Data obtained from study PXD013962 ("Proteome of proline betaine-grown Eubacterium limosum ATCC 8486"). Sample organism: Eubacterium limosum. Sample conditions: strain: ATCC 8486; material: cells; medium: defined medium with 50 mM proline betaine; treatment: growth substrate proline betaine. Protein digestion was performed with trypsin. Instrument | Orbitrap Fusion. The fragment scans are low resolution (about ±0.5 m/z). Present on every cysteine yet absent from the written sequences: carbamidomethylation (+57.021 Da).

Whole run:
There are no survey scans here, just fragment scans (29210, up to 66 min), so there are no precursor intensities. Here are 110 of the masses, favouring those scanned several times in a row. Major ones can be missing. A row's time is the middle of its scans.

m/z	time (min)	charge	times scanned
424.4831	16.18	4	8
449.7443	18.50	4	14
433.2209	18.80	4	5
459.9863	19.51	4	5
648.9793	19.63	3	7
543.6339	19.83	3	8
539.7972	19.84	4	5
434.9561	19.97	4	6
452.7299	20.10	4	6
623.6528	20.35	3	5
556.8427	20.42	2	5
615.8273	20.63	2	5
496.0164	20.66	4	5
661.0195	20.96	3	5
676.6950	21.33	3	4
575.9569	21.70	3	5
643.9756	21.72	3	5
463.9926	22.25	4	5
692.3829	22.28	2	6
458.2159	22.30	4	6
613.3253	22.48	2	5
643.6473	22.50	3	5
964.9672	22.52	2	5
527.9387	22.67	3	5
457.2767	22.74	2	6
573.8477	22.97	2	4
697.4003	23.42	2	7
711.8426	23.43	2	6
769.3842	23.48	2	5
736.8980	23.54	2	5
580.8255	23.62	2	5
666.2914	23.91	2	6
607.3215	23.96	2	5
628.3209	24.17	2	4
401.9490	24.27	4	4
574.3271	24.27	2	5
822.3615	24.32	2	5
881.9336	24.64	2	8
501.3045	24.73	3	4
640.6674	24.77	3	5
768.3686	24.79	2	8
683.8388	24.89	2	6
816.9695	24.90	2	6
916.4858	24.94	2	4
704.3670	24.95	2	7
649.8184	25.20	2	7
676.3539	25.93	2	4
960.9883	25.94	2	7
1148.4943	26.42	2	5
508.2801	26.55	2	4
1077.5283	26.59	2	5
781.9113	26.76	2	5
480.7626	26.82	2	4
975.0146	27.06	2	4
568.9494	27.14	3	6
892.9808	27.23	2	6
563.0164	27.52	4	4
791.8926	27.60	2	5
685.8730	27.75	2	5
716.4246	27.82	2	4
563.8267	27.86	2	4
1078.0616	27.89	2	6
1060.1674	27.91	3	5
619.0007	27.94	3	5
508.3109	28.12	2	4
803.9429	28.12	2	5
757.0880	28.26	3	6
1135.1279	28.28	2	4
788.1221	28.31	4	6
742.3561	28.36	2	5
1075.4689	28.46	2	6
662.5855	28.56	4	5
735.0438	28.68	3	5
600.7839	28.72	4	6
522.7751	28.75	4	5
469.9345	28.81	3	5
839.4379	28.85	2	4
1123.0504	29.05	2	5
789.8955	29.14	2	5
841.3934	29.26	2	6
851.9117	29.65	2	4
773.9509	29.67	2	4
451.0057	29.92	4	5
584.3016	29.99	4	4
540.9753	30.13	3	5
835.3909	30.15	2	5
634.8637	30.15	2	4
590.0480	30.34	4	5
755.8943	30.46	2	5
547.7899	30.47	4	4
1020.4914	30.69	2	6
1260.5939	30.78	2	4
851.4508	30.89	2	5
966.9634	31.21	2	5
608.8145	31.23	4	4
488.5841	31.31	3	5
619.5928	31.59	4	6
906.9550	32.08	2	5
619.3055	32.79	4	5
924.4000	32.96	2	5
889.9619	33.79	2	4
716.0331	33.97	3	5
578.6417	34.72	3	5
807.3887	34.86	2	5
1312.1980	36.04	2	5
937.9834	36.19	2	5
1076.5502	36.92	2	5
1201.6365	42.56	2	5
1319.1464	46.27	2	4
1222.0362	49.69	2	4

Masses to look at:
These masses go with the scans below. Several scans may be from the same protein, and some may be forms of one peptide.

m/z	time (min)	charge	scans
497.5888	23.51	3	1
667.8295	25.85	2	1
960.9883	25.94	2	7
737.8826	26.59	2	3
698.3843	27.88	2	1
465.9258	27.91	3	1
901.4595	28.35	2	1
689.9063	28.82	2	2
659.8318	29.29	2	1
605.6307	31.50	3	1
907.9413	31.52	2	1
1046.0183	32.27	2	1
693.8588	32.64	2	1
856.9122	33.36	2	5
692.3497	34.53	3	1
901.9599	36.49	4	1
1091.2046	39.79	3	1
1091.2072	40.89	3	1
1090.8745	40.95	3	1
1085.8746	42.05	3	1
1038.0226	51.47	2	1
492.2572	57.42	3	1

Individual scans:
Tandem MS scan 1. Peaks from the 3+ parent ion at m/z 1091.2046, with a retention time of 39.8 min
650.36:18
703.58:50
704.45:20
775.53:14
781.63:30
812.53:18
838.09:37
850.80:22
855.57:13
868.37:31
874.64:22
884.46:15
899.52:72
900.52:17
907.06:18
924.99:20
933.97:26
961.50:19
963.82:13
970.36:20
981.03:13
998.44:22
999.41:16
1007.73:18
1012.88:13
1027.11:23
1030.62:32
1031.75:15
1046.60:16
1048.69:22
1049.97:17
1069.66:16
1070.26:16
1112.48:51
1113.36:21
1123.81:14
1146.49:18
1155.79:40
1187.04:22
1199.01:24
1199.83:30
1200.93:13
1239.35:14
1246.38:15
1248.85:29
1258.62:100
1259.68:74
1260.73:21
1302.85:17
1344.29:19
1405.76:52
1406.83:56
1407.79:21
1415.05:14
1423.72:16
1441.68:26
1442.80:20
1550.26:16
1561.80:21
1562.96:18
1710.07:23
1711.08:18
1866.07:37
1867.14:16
Putative peptide: AVAIASYVVSSGLN[+0.9840]TYLGVM[+15.9949]PYVSGSENFMK
Assignment confidence: 0.60
Other possibilities: AVAIASYVVSSGLNTYLGVM[+15.9949]PYVSGSENFMK at M+1 (confidence 0.15)
The extra dalton could be deamidation or an isotope peak.
From: Carbon monoxide dehydrogenase (cooS, A0AAC9W304), if the peptide is right
Fragment annotation (top candidate): y7 (812.53) | y8 (899.52) | y11 (1258.62) | y12 (1405.76) | y12++ (703.58) | y14 (1561.80) | y14++ (781.63) | y15++ (838.09) | y17++ (970.36) | y20++ (1112.48) | y22++ (1199.83) | y26++ (1423.72) | b8 (775.53) | b9 (874.64) | b11 (1048.69) | b18++ (884.46) | b19++ (933.97) | b20++ (1007.73) | b26++ (1302.85) | y5-H2O (650.36) | b11-H2O (1030.62) | y8 M+1 (900.52) | b11-H2O M+1 (1031.75) | y11 M+1 (1259.68) | y14 M+1 (1562.96)

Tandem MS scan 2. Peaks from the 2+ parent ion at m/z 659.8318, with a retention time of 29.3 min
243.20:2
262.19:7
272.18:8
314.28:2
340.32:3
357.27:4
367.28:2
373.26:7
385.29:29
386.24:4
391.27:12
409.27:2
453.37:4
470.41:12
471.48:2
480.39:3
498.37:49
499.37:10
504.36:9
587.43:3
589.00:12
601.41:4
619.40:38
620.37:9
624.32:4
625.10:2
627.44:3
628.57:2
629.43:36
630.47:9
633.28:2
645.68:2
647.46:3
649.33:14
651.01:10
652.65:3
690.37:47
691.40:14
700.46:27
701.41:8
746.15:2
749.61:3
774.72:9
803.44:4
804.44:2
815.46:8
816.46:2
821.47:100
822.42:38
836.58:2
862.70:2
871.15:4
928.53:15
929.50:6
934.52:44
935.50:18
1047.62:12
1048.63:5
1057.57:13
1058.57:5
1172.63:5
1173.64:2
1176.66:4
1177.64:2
Putative peptide: AAELIMADIEDK
Assignment confidence: 0.99
From: Carbon monoxide dehydrogenase (cooS, A0AAC9W304)
Fragment annotation: y2 (262.19) | y3 (391.27) | y4 (504.36) | y5 (619.40) | y6 (690.37) | y7 (821.47) | y8 (934.52) | y9 (1047.62) | y10 (1176.66) | y10++ (589.00) | b3 (272.18) | b4 (385.29) | b5 (498.37) | b6 (629.43) | b7 (700.46) | b8 (815.46) | b9 (928.53) | b10 (1057.57) | b11 (1172.63) | y3-H2O (373.26) | y7-H2O (803.44) | b4-H2O (367.28) | b5-H2O (480.39) | a4 (357.27) | a5 (470.41) | prec-H2O++ (651.01) | b4 M+1 (386.24) | b5 M+1 (499.37) | y5 M+1 (620.37) | b6 M+1 (630.47) | y6 M+1 (691.40) | b7 M+1 (701.41) | b8 M+1 (816.46) | y7 M+1 (822.42) | b9 M+1 (929.50) | y8 M+1 (935.50) | y9 M+1 (1048.63) | b10 M+1 (1058.57) | b11 M+1 (1173.64) | y10 M+1 (1177.64)

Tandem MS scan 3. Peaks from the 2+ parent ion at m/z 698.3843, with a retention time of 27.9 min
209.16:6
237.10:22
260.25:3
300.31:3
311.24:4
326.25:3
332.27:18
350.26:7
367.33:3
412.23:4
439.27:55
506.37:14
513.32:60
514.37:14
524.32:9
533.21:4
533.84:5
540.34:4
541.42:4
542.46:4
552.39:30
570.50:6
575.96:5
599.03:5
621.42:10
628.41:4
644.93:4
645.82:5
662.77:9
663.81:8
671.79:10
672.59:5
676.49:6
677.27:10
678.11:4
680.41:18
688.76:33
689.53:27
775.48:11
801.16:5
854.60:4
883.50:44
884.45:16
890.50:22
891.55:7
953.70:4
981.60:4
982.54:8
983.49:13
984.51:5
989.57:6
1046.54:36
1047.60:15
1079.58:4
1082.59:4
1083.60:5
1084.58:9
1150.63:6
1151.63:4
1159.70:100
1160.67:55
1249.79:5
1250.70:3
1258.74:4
Putative peptide: HVIGVDFDPVAVK
Assignment confidence: 0.99
From: Ribosomal protein L11 methyltransferase (prmA, A0AAC9QV57)
Fragment annotation: y5 (513.32) | y6 (628.41) | y7 (775.48) | y8 (890.50) | y9 (989.57) | y10 (1046.54) | y11 (1159.70) | y12 (1258.74) | b2 (237.10) | b3 (350.26) | b5 (506.37) | b6 (621.42) | b8 (883.50) | b10 (1079.58) | b11 (1150.63) | b12 (1249.79) | y3-NH3 (300.31) | b3-H2O (332.27) | a2 (209.16) | y5 M+1 (514.37) | b8 M+1 (884.45) | y8 M+1 (891.55) | y10 M+1 (1047.60) | b11 M+1 (1151.63) | y11 M+1 (1160.67) | b12 M+1 (1250.70)

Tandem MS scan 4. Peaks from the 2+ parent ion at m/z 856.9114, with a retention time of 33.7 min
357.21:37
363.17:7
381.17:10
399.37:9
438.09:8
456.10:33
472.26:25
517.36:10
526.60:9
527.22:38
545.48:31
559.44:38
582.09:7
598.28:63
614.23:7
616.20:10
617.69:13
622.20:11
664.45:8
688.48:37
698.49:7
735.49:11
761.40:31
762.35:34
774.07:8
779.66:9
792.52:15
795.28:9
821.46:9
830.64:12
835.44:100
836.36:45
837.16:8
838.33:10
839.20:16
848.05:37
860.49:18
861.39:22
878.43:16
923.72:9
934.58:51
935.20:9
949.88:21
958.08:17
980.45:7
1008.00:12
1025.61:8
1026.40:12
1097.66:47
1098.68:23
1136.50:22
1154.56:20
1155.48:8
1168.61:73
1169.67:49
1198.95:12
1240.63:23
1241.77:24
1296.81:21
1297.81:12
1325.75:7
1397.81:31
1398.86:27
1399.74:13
Putative peptide: EWTGAAYVFESDPIK
Assignment confidence: 0.99
From: Carbon monoxide dehydrogenase (cooS, A0AAC9W304)
Fragment annotation: y3 (357.21) | y4 (472.26) | y5 (559.44) | y6 (688.48) | y7 (835.44) | y8 (934.58) | y9 (1097.66) | y10 (1168.61) | y12 (1296.81) | y13 (1397.81) | y14++ (792.52) | b5 (545.48) | b6 (616.20) | b8 (878.43) | b9 (1025.61) | b10 (1154.56) | b11 (1241.77) | b3-H2O (399.37) | b5-H2O (527.22) | b6-H2O (598.28) | b7-H2O (761.40) | b8-H2O (860.49) | b10-H2O (1136.50) | a5 (517.36) | prec-H2O++ (848.05) | y7 M+1 (836.36) | y9 M+1 (1098.68) | b10 M+1 (1155.48) | y10 M+1 (1169.67) | y12 M+1 (1297.81) | y13 M+1 (1398.86)

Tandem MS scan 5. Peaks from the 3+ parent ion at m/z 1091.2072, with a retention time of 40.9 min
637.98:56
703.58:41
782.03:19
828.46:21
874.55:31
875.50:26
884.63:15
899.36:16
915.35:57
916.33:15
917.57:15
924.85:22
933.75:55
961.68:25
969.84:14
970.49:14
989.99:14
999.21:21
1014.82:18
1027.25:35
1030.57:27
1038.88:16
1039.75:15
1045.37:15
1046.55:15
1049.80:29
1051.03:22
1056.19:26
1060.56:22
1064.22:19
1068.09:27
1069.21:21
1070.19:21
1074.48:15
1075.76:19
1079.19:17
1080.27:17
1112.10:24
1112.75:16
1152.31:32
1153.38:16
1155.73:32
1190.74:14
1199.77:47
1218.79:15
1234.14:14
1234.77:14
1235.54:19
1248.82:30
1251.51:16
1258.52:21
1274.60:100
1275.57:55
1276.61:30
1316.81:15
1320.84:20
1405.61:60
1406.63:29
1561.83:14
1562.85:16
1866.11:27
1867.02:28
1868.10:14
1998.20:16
Putative peptide: AVAIASYVVSSGLNTYLGVMPYVSGSENFM[+15.9949]K at M+1
Assignment confidence: 0.85
From: Carbon monoxide dehydrogenase (cooS, A0AAC9W304)
Fragment annotation: y7 (828.46) | y8 (915.35) | y11 (1274.60) | y11++ (637.98) | y12 (1405.61) | y12++ (703.58) | y14 (1561.83) | y17++ (969.84) | y18++ (1027.25) | y20++ (1112.10) | y21++ (1155.73) | y23++ (1248.82) | b9 (874.55) | b13 (1218.79) | b19 (1866.11) | b19++ (933.75) | b20++ (999.21) | b30++ (1562.85) | b11-H2O (1030.57) | y8 M+1 (916.33) | y11 M+1 (1275.57) | y12 M+1 (1406.63) | b19 M+1 (1867.02)

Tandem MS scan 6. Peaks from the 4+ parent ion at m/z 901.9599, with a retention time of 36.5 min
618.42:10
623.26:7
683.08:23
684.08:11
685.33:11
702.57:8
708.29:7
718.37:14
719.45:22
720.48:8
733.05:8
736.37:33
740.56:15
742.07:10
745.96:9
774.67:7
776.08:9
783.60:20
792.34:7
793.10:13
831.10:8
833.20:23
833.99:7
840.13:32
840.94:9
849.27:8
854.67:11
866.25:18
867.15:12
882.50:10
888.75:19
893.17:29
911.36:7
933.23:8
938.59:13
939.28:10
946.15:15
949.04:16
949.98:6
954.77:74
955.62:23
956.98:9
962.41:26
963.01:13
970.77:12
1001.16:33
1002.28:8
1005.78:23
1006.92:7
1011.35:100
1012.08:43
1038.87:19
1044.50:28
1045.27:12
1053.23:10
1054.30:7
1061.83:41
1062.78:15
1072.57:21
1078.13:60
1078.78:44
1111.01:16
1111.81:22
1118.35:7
Putative peptide: unidentified

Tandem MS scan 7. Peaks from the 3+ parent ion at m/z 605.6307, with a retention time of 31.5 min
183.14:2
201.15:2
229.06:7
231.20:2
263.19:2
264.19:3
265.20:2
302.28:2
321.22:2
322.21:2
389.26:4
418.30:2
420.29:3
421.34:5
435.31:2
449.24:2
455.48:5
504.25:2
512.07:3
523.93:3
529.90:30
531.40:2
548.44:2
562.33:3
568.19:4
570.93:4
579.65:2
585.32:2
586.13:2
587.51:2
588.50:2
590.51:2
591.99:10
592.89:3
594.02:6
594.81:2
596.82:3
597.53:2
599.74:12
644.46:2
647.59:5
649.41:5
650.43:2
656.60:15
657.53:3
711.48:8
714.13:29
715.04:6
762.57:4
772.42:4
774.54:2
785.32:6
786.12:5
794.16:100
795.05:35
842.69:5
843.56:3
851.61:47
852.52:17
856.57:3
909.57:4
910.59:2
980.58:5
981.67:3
Putative peptide: LDCDECIHQLLTGIK
Assignment confidence: 0.99
From: Ribosomal protein L11 methyltransferase (prmA, A0AAC9QV57)
Fragment annotation: y7 (772.42) | y8 (909.57) | y8++ (455.48) | y9++ (512.07) | y10++ (591.99) | y11++ (656.60) | y12++ (714.13) | y13++ (794.16) | y13+++ (529.90) | y14++ (851.61) | b2 (229.06) | b4 (504.25) | a2 (201.15) | prec-H2O+++ (599.74) | y8 M+1 (910.59)

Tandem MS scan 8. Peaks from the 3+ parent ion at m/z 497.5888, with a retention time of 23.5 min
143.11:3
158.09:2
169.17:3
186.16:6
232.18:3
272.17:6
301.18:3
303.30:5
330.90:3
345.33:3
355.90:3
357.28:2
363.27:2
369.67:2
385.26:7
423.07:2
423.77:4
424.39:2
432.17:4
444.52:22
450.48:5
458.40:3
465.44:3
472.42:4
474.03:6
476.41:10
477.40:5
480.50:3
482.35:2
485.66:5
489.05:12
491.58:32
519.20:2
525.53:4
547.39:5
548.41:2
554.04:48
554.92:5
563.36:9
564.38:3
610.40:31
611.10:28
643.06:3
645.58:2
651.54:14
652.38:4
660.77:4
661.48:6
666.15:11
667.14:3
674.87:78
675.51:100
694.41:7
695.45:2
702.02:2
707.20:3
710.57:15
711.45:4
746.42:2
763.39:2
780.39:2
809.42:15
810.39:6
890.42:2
Against scan 2, this peptide measures about 172.10 Da heavier. Recurring here: that scan's b3 and b4. Shifted by that mass, divided by the ion's charge: scan 2's y10++ to 674.87 (y11++ here).
Putative peptide: AAELIM[+15.9949]ADIEDKR
Assignment confidence: 0.99
From: Carbon monoxide dehydrogenase (cooS, A0AAC9W304)
Fragment annotation: y2 (303.30) | y4 (547.39) | y7++ (423.77) | y9++ (554.04) | y10++ (610.40) | y11++ (674.87) | y12++ (710.57) | b2 (143.11) | b3 (272.17) | b4 (385.26) | y11-H2O++ (666.15) | y11-H2O+++ (444.52) | prec-H2O+++ (491.58) | y4 M+1 (548.41)

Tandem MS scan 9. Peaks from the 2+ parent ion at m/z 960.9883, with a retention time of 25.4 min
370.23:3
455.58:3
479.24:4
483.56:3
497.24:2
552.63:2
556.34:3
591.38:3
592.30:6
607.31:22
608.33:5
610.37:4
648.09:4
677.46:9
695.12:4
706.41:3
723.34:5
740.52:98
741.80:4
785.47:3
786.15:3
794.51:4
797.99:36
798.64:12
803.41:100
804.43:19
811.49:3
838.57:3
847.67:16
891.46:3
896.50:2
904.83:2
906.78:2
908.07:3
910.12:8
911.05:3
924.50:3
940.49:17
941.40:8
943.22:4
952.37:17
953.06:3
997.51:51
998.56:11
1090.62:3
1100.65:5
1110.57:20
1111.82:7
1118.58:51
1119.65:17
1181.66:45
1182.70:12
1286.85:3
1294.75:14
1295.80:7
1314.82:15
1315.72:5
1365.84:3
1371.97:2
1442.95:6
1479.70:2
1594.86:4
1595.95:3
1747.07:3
Putative peptide: unassigned

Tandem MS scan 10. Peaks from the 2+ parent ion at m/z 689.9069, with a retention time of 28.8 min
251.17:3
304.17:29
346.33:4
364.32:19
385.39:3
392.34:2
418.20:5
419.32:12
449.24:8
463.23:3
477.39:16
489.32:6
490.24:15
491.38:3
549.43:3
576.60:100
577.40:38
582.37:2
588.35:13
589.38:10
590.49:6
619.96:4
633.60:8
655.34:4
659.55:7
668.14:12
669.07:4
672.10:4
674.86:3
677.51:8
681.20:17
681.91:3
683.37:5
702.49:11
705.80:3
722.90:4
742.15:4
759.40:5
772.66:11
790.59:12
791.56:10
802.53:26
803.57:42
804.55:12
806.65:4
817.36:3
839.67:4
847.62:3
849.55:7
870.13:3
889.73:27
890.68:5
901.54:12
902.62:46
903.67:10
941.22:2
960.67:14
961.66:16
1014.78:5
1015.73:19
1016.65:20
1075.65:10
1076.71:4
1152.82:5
Putative peptide: ILHLVTLVAN[+0.9840]ER
Assignment confidence: 0.95
From: Carbon monoxide dehydrogenase (cooS, A0AAC9W304)
Fragment annotation: y2 (304.17) | y3 (419.32) | y4 (490.24) | y5 (589.38) | y6 (702.49) | y7 (803.57) | y8 (902.62) | y9 (1015.73) | y10 (1152.82) | y11++ (633.60) | b3 (364.32) | b4 (477.39) | b5 (576.60) | b6 (677.51) | b7 (790.59) | b8 (889.73) | b9 (960.67) | b10 (1075.65) | b3-H2O (346.33) | b6-H2O (659.55) | b7-H2O (772.66) | prec-H2O++ (681.20) | y4 M+1 (491.38) | y7 M+1 (804.55) | b8 M+1 (890.68) | y8 M+1 (903.67) | b10 M+1 (1076.71)

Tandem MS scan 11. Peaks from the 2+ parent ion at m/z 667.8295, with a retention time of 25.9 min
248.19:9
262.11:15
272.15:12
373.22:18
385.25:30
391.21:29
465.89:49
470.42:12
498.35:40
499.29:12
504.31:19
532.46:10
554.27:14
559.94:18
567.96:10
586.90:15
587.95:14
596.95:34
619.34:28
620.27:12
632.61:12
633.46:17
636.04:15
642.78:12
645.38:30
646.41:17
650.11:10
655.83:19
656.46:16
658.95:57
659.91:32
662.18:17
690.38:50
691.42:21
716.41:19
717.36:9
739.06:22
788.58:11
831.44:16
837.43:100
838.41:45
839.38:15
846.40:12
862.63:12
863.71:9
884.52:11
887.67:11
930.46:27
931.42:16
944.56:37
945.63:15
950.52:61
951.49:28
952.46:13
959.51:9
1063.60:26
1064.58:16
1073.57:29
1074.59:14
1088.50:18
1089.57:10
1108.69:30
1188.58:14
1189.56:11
Against scan 2, this peptide measures about 16.00 Da heavier. Shared peaks include scan 2's b3, b4, b5, y2, y3, y4, y5 and y6. Shifted by that mass: scan 2's b6 to 645.38, b7 to 716.41, b8 to 831.44, b9 to 944.56, b10 to 1073.57.
Putative peptide: AAELIM[+15.9949]ADIEDK
Assignment confidence: 0.99
From: Carbon monoxide dehydrogenase (cooS, A0AAC9W304)
Fragment annotation: y2 (262.11) | y3 (391.21) | y4 (504.31) | y5 (619.34) | y6 (690.38) | y7 (837.43) | y8 (950.52) | y9 (1063.60) | y9++ (532.46) | y10++ (596.95) | b3 (272.15) | b4 (385.25) | b5 (498.35) | b6 (645.38) | b7 (716.41) | b8 (831.44) | b9 (944.56) | b10 (1073.57) | b11 (1188.58) | y3-H2O (373.22) | a5 (470.42) | prec-H2O++ (658.95) | b5 M+1 (499.29) | y5 M+1 (620.27) | y6 M+1 (691.42) | b7 M+1 (717.36) | y7 M+1 (838.41) | b9 M+1 (945.63) | y8 M+1 (951.49) | y9 M+1 (1064.58) | b10 M+1 (1074.59) | b11 M+1 (1189.56)

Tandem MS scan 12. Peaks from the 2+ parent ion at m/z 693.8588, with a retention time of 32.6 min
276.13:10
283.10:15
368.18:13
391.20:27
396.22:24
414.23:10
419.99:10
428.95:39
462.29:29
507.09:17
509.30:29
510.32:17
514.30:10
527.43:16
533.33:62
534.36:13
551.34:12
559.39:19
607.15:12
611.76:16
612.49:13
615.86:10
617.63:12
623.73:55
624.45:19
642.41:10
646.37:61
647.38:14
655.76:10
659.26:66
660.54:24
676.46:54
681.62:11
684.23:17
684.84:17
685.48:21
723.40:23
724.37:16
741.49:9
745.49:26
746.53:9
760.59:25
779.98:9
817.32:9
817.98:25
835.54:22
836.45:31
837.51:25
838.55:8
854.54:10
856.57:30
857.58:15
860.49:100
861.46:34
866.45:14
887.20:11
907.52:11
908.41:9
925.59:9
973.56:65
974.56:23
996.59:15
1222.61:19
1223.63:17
Putative peptide: EGNLLDVIAADEK
Assignment confidence: 0.99
From: Ribosomal protein L11 methyltransferase (prmA, A0AAC9QV57)
Fragment annotation: y2 (276.13) | y3 (391.20) | y4 (462.29) | y5 (533.33) | y6 (646.37) | y7 (745.49) | y8 (860.49) | y9 (973.56) | b4 (414.23) | b5 (527.43) | b6 (642.41) | b7 (741.49) | b8 (854.54) | b9 (925.59) | b10 (996.59) | b3-H2O (283.10) | b4-H2O (396.22) | b5-H2O (509.30) | b7-H2O (723.40) | b8-H2O (836.45) | b9-H2O (907.52) | b12-H2O (1222.61) | prec-H2O++ (684.84) | y5 M+1 (534.36) | y6 M+1 (647.38) | y7 M+1 (746.53) | y8 M+1 (861.46) | y9 M+1 (974.56)

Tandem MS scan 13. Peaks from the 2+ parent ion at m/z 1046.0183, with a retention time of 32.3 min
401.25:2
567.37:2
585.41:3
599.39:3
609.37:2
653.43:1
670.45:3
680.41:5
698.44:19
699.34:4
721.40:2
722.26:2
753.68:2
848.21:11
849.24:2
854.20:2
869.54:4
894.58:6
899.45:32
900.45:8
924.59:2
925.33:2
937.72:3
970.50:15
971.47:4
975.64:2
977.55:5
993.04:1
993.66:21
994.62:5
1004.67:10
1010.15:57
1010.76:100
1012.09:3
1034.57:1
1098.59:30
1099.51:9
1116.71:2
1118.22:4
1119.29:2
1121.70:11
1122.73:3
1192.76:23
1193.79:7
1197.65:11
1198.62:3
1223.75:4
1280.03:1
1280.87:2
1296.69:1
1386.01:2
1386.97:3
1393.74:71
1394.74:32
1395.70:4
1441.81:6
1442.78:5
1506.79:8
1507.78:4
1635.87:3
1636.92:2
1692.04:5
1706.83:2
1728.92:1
Putative peptide: GVDIAELPVVGAAPEYM[+15.9949]SEK
Assignment confidence: 0.99
From: Carbon monoxide dehydrogenase (cooS, A0AAC9W304)
Fragment annotation: y7 (899.45) | y8 (970.50) | y10 (1098.59) | y11 (1197.65) | y11++ (599.39) | y13 (1393.74) | y14 (1506.79) | y15 (1635.87) | b6 (585.41) | b7 (698.44) | b9 (894.58) | b10 (993.66) | b12 (1121.70) | b13 (1192.76) | b17 (1728.92) | b6-H2O (567.37) | b7-H2O (680.41) | b10-H2O (975.64) | a7 (670.45) | b7 M+1 (699.34) | y7 M+1 (900.45) | y8 M+1 (971.47) | b10 M+1 (994.62) | y10 M+1 (1099.51) | b12 M+1 (1122.73) | b13 M+1 (1193.79) | y11 M+1 (1198.62) | y13 M+1 (1394.74) | y14 M+1 (1507.78) | y15 M+1 (1636.92)

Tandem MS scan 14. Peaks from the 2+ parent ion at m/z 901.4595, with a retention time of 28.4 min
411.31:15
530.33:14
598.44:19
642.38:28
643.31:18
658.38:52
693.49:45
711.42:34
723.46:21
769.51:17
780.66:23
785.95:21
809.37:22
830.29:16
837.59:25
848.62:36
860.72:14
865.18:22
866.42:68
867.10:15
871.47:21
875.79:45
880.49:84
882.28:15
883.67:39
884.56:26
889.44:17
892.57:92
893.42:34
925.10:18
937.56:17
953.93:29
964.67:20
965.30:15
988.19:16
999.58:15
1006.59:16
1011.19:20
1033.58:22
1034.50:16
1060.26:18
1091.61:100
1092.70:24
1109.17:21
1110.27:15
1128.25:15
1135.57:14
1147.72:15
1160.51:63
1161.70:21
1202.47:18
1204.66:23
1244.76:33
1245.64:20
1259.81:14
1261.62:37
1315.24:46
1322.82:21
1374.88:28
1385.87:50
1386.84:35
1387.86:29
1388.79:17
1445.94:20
Putative peptide: ENIALNNMEDKIEIR
Assignment confidence: 0.99
From: Ribosomal protein L11 methyltransferase (prmA, A0AAC9QV57)
Fragment annotation: y4 (530.33) | y5 (658.38) | y8 (1033.58) | y9 (1147.72) | y10 (1261.62) | y11 (1374.88) | y12 (1445.94) | y12++ (723.46) | b7 (769.51) | b12 (1385.87) | b12++ (693.49) | b4-NH3 (411.31) | prec-H2O++ (892.57) | y8 M+1 (1034.50) | b12 M+1 (1386.84)

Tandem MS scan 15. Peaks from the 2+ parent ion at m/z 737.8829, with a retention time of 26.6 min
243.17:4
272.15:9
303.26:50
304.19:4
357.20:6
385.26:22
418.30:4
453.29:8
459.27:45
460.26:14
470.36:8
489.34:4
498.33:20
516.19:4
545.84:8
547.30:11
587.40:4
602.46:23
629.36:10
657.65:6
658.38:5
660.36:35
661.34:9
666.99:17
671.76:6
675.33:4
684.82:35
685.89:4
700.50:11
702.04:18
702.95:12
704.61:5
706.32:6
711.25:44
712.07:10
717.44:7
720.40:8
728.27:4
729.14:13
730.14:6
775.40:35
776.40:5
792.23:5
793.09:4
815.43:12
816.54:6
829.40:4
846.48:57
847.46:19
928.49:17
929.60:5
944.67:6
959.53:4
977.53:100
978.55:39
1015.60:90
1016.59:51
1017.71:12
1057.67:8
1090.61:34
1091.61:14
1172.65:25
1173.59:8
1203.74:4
Compared with scan 8, this peptide measures about 15.99 Da lighter. Recurring here: scan 8's b3, b4, y2 and y4. Shifted by that mass, divided by the ion's charge: scan 8's y9++ to 545.84, y10++ to 602.46, y11++ to 666.99.
Putative peptide: AAELIMADIEDKR
Assignment confidence: 0.99
From: Carbon monoxide dehydrogenase (cooS, A0AAC9W304)
Fragment annotation: y2 (303.26) | y3 (418.30) | y4 (547.30) | y5 (660.36) | y6 (775.40) | y7 (846.48) | y8 (977.53) | y8++ (489.34) | y9 (1090.61) | y9++ (545.84) | y10 (1203.74) | y10++ (602.46) | y11++ (666.99) | b3 (272.15) | b4 (385.26) | b5 (498.33) | b6 (629.36) | b7 (700.50) | b8 (815.43) | b9 (928.49) | b10 (1057.67) | b11 (1172.65) | y7-NH3 (829.40) | y8-H2O (959.53) | a4 (357.20) | a5 (470.36) | prec-H2O++ (729.14) | y5 M+1 (661.34) | y6 M+1 (776.40) | b8 M+1 (816.54) | y7 M+1 (847.46) | b9 M+1 (929.60) | y8 M+1 (978.55) | y9 M+1 (1091.61) | b11 M+1 (1173.59)

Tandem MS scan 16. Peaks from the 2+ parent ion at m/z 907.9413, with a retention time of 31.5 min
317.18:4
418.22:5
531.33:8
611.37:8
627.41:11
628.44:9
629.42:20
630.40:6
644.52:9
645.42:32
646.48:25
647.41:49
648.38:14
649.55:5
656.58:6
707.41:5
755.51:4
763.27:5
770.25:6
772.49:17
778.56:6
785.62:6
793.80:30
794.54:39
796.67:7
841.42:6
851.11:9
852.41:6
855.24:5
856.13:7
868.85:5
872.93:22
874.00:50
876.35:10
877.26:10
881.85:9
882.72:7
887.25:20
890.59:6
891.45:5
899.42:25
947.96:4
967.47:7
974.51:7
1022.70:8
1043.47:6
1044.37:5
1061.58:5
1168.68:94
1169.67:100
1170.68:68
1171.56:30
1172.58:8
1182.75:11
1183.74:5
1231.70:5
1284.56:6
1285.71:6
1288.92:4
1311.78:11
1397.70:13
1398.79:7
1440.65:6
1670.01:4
Same neutral mass as scan 7, at another charge and at about the same time. The peaks in common include scan 7's y7, y11++ and y13++.
Putative peptide: LDCDECIHQLLTGIK
Assignment confidence: 0.99
From: Ribosomal protein L11 methyltransferase (prmA, A0AAC9QV57)
Fragment annotation: y3 (317.18) | y4 (418.22) | y5 (531.33) | y6 (644.52) | y7 (772.49) | y9 (1022.70) | y10 (1182.75) | y11 (1311.78) | y11++ (656.58) | y13++ (793.80) | b8 (1043.47) | b9 (1171.56) | b10 (1284.56) | b11 (1397.70) | y6-NH3 (627.41) | y7-NH3 (755.51) | y11-H2O++ (647.41) | b8 M+1 (1044.37) | b9 M+1 (1172.58) | y10 M+1 (1183.74) | b10 M+1 (1285.71) | b11 M+1 (1398.79)

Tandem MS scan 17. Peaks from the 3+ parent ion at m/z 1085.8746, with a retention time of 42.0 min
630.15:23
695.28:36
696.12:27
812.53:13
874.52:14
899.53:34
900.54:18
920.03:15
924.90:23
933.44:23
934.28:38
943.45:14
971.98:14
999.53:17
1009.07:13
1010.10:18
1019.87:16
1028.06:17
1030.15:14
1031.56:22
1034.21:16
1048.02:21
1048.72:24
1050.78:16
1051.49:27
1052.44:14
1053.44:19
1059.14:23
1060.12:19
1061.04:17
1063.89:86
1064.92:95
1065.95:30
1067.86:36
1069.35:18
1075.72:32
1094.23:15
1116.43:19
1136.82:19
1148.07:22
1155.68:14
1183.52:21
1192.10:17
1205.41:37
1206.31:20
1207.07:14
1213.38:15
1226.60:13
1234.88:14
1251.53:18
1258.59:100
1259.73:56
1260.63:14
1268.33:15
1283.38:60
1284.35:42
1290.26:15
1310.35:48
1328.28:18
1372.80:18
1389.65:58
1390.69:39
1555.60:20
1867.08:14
Putative peptide: AVAIASYVVSSGLN[+0.9840]TYLGVMPYVSGSENFMK
Assignment confidence: 0.65
Other possibilities: AVAIASYVVSSGLNTYLGVMPYVSGSENFMK at M+1 (confidence 0.25)
The extra dalton could be deamidation or an isotope peak.
From: Carbon monoxide dehydrogenase (cooS, A0AAC9W304)
Fragment annotation (top candidate): y7 (812.53) | y8 (899.53) | y11 (1258.59) | y11++ (630.15) | y12 (1389.65) | y12++ (695.28) | y18++ (1019.87) | y21++ (1148.07) | b9 (874.52) | b11 (1048.72) | b19 (1867.08) | b19++ (934.28) | b20++ (999.53) | b21++ (1048.02) | b25++ (1251.53) | b30++ (1555.60) | y8 M+1 (900.54) | y11 M+1 (1259.73) | y12 M+1 (1390.69)

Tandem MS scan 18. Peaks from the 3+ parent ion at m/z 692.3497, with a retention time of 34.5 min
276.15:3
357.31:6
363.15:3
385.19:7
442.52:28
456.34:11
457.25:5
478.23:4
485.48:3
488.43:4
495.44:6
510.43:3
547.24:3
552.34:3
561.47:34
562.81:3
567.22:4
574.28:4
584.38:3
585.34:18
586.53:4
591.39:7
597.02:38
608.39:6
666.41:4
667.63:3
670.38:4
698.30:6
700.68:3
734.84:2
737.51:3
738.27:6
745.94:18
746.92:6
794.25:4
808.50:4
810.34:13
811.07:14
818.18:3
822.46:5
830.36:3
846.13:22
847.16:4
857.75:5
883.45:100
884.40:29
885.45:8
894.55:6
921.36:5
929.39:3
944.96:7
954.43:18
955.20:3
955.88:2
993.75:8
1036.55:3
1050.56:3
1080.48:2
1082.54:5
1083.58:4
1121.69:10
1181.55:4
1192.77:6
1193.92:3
Compared with scan 13, the neutral mass is about 15.99 Da lighter. The peaks in common include scan 13's b6, b9, b10, b12 and b13. Shifted by that mass, divided by the ion's charge: that scan's y7 to 883.45, y8 to 954.43, y10 to 1082.54, y11 to 1181.55, y11++ to 591.39.
Putative peptide: GVDIAELPVVGAAPEYMSEK
Assignment confidence: 0.99
From: Carbon monoxide dehydrogenase (cooS, A0AAC9W304)
Fragment annotation: y2 (276.15) | y3 (363.15) | y7 (883.45) | y7++ (442.52) | y8 (954.43) | y10 (1082.54) | y11 (1181.55) | y11++ (591.39) | y14++ (745.94) | y15++ (810.34) | y16++ (846.13) | b4 (385.19) | b5 (456.34) | b6 (585.34) | b9 (894.55) | b10 (993.75) | b11 (1050.56) | b12 (1121.69) | b12++ (561.47) | b13 (1192.77) | b13++ (597.02) | b6 M+1 (586.53) | y7 M+1 (884.40) | y10 M+1 (1083.58) | b13 M+1 (1193.92)

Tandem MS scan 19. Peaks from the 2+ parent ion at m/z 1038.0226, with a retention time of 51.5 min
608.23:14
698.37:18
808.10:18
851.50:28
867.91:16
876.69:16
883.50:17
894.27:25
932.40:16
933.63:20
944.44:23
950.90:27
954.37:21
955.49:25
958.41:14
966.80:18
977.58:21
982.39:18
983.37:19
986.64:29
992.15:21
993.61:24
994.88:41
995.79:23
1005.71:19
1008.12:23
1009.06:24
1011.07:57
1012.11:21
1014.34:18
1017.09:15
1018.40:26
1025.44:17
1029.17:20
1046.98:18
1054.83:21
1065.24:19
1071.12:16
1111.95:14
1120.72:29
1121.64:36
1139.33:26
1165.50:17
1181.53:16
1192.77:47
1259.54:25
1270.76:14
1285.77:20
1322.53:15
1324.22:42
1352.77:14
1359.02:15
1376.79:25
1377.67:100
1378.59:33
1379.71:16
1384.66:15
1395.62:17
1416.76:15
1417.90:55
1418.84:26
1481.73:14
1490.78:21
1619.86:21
The same neutral mass as scan 18, at another charge, but 17 min later. The peaks in common include scan 18's b10, b12, b13, y7, y8 and y11.
Putative peptide: GVDIAELPVVGAAPEYMSEK
Assignment confidence: 0.99
From: Carbon monoxide dehydrogenase (cooS, A0AAC9W304)
Fragment annotation: y7 (883.50) | y8 (954.37) | y9 (1025.44) | y11 (1181.53) | y13 (1377.67) | y14 (1490.78) | y15 (1619.86) | b7 (698.37) | b10 (993.61) | b12 (1121.64) | b13 (1192.77) | prec-H2O++ (1029.17) | y13 M+1 (1378.59)

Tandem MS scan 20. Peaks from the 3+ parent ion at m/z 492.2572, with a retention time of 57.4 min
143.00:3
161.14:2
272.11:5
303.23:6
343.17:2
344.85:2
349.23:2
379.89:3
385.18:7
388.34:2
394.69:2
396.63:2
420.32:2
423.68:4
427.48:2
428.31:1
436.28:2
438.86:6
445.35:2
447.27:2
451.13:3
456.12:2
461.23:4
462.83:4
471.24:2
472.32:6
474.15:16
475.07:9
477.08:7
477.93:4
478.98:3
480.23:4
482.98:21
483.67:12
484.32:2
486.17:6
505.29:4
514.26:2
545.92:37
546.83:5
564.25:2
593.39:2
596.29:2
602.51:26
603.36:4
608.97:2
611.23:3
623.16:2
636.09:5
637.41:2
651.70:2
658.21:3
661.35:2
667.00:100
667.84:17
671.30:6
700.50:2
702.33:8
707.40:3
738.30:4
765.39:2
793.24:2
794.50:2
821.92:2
Same neutral mass as scan 15, in a different charge state, but 31 min later. The peaks in common include that scan's b3, b4, y2, y9++, y10++ and y11++.
Putative peptide: AAELIMADIEDKR
Assignment confidence: 0.99
From: Carbon monoxide dehydrogenase (cooS, A0AAC9W304)
Fragment annotation: y2 (303.23) | y7++ (423.68) | y9++ (545.92) | y10++ (602.51) | y11++ (667.00) | y12++ (702.33) | b2 (143.00) | b3 (272.11) | b4 (385.18)

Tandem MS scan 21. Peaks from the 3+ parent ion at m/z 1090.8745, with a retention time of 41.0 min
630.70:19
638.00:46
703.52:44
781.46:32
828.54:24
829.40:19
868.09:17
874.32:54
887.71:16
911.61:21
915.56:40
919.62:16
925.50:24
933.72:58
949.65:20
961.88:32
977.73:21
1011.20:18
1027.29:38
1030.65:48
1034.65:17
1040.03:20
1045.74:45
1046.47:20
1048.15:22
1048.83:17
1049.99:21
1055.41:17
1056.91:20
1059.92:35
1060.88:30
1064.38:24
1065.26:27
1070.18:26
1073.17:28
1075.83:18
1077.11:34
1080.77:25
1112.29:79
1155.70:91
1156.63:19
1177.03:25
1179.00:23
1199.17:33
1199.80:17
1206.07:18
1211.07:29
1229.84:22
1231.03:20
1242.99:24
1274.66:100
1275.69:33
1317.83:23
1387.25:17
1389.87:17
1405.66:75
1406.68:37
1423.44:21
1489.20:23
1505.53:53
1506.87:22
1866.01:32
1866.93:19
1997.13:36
Putative peptide: AVAIASYVVSSGLNTYLGVMPYVSGSENFM[+15.9949]K
Assignment confidence: 0.90
From: Carbon monoxide dehydrogenase (cooS, A0AAC9W304)
Fragment annotation: y7 (828.54) | y8 (915.56) | y11 (1274.66) | y11++ (638.00) | y12 (1405.66) | y12++ (703.52) | y14++ (781.46) | y16++ (919.62) | y18++ (1027.29) | y20++ (1112.29) | y21++ (1155.70) | y22++ (1199.17) | y26++ (1423.44) | b11 (1048.83) | b19 (1866.01) | b19++ (933.72) | b20 (1997.13) | b23++ (1179.00) | b29++ (1489.20) | b11-H2O (1030.65) | y11 M+1 (1275.69) | y12 M+1 (1406.68) | b19 M+1 (1866.93)

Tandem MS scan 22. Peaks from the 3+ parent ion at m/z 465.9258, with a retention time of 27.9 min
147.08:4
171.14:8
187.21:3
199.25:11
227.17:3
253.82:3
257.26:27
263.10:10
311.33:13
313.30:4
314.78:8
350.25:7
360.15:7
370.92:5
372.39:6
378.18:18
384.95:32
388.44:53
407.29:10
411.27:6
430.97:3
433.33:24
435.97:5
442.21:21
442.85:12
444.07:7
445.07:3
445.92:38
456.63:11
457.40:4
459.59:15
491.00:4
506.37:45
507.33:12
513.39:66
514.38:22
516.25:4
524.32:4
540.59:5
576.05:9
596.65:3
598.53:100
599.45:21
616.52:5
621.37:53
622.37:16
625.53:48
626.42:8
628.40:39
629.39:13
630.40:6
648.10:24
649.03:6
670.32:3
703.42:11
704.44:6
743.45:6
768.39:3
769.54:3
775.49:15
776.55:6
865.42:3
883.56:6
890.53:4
The same neutral mass as scan 3, at another charge and at about the same time. Recurring here: that scan's b3, b5, b6, b8, y5, y6, y7 and y8.
Putative peptide: HVIGVDFDPVAVK
Assignment confidence: 0.99
From: Ribosomal protein L11 methyltransferase (prmA, A0AAC9QV57)
Fragment annotation: y1 (147.08) | y5 (513.39) | y5++ (257.26) | y6 (628.40) | y6++ (314.78) | y7 (775.49) | y7++ (388.44) | y8 (890.53) | y8++ (445.92) | b3 (350.25) | b4 (407.29) | b5 (506.37) | b5++ (253.82) | b6 (621.37) | b6++ (311.33) | b7 (768.39) | b7++ (384.95) | b8 (883.56) | b8++ (442.21) | b9++ (491.00) | b11++ (576.05) | b12++ (625.53) | b8-H2O (865.42) | b8-H2O++ (433.33) | b5 M+1 (507.33) | y5 M+1 (514.38) | b6 M+1 (622.37) | y6 M+1 (629.39) | y7 M+1 (776.55)

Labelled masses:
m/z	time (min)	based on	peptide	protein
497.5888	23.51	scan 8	AAELIM[+15.9949]ADIEDKR	cooS
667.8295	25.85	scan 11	AAELIM[+15.9949]ADIEDK	cooS
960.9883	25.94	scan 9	unknown	-
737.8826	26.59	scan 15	AAELIMADIEDKR	cooS
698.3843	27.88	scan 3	HVIGVDFDPVAVK	prmA
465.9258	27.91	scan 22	HVIGVDFDPVAVK	prmA
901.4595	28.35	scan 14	ENIALNNMEDKIEIR	prmA
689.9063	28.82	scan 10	ILHLVTLVAN[+0.9840]ER	cooS
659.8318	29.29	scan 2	AAELIMADIEDK	cooS
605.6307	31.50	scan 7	LDCDECIHQLLTGIK	prmA
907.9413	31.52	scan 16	LDCDECIHQLLTGIK	prmA
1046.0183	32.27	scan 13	GVDIAELPVVGAAPEYM[+15.9949]SEK	cooS
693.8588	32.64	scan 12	EGNLLDVIAADEK	prmA
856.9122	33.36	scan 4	EWTGAAYVFESDPIK	cooS
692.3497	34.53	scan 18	GVDIAELPVVGAAPEYMSEK	cooS
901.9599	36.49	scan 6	unknown	-
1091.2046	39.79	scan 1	AVAIASYVVSSGLN[+0.9840]TYLGVM[+15.9949]PYVSGSENFMK (uncertain)	cooS, if the peptide is right
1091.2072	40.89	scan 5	AVAIASYVVSSGLNTYLGVMPYVSGSENFM[+15.9949]K at M+1	cooS
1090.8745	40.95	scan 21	AVAIASYVVSSGLNTYLGVMPYVSGSENFM[+15.9949]K	cooS
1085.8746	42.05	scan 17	AVAIASYVVSSGLN[+0.9840]TYLGVMPYVSGSENFMK (uncertain)	cooS
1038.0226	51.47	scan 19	GVDIAELPVVGAAPEYMSEK	cooS
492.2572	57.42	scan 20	AAELIMADIEDKR	cooS

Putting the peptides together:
- Scans 2, 4, 5, 8, 10, 11, 13, 15, 17, 18, 19, 20 and 21: 6 peptides of Carbon monoxide dehydrogenase (cooS, A0AAC9W304). These scans cover residues 529-591 and 599-626 of its 631 residues. Scan 1 may belong here too.
- Scans 3, 7, 12, 14, 16 and 22: 4 peptides of Ribosomal protein L11 methyltransferase (prmA, A0AAC9QV57). These scans cover residues 72-86, 199-211 and 215-242 of its 314 residues.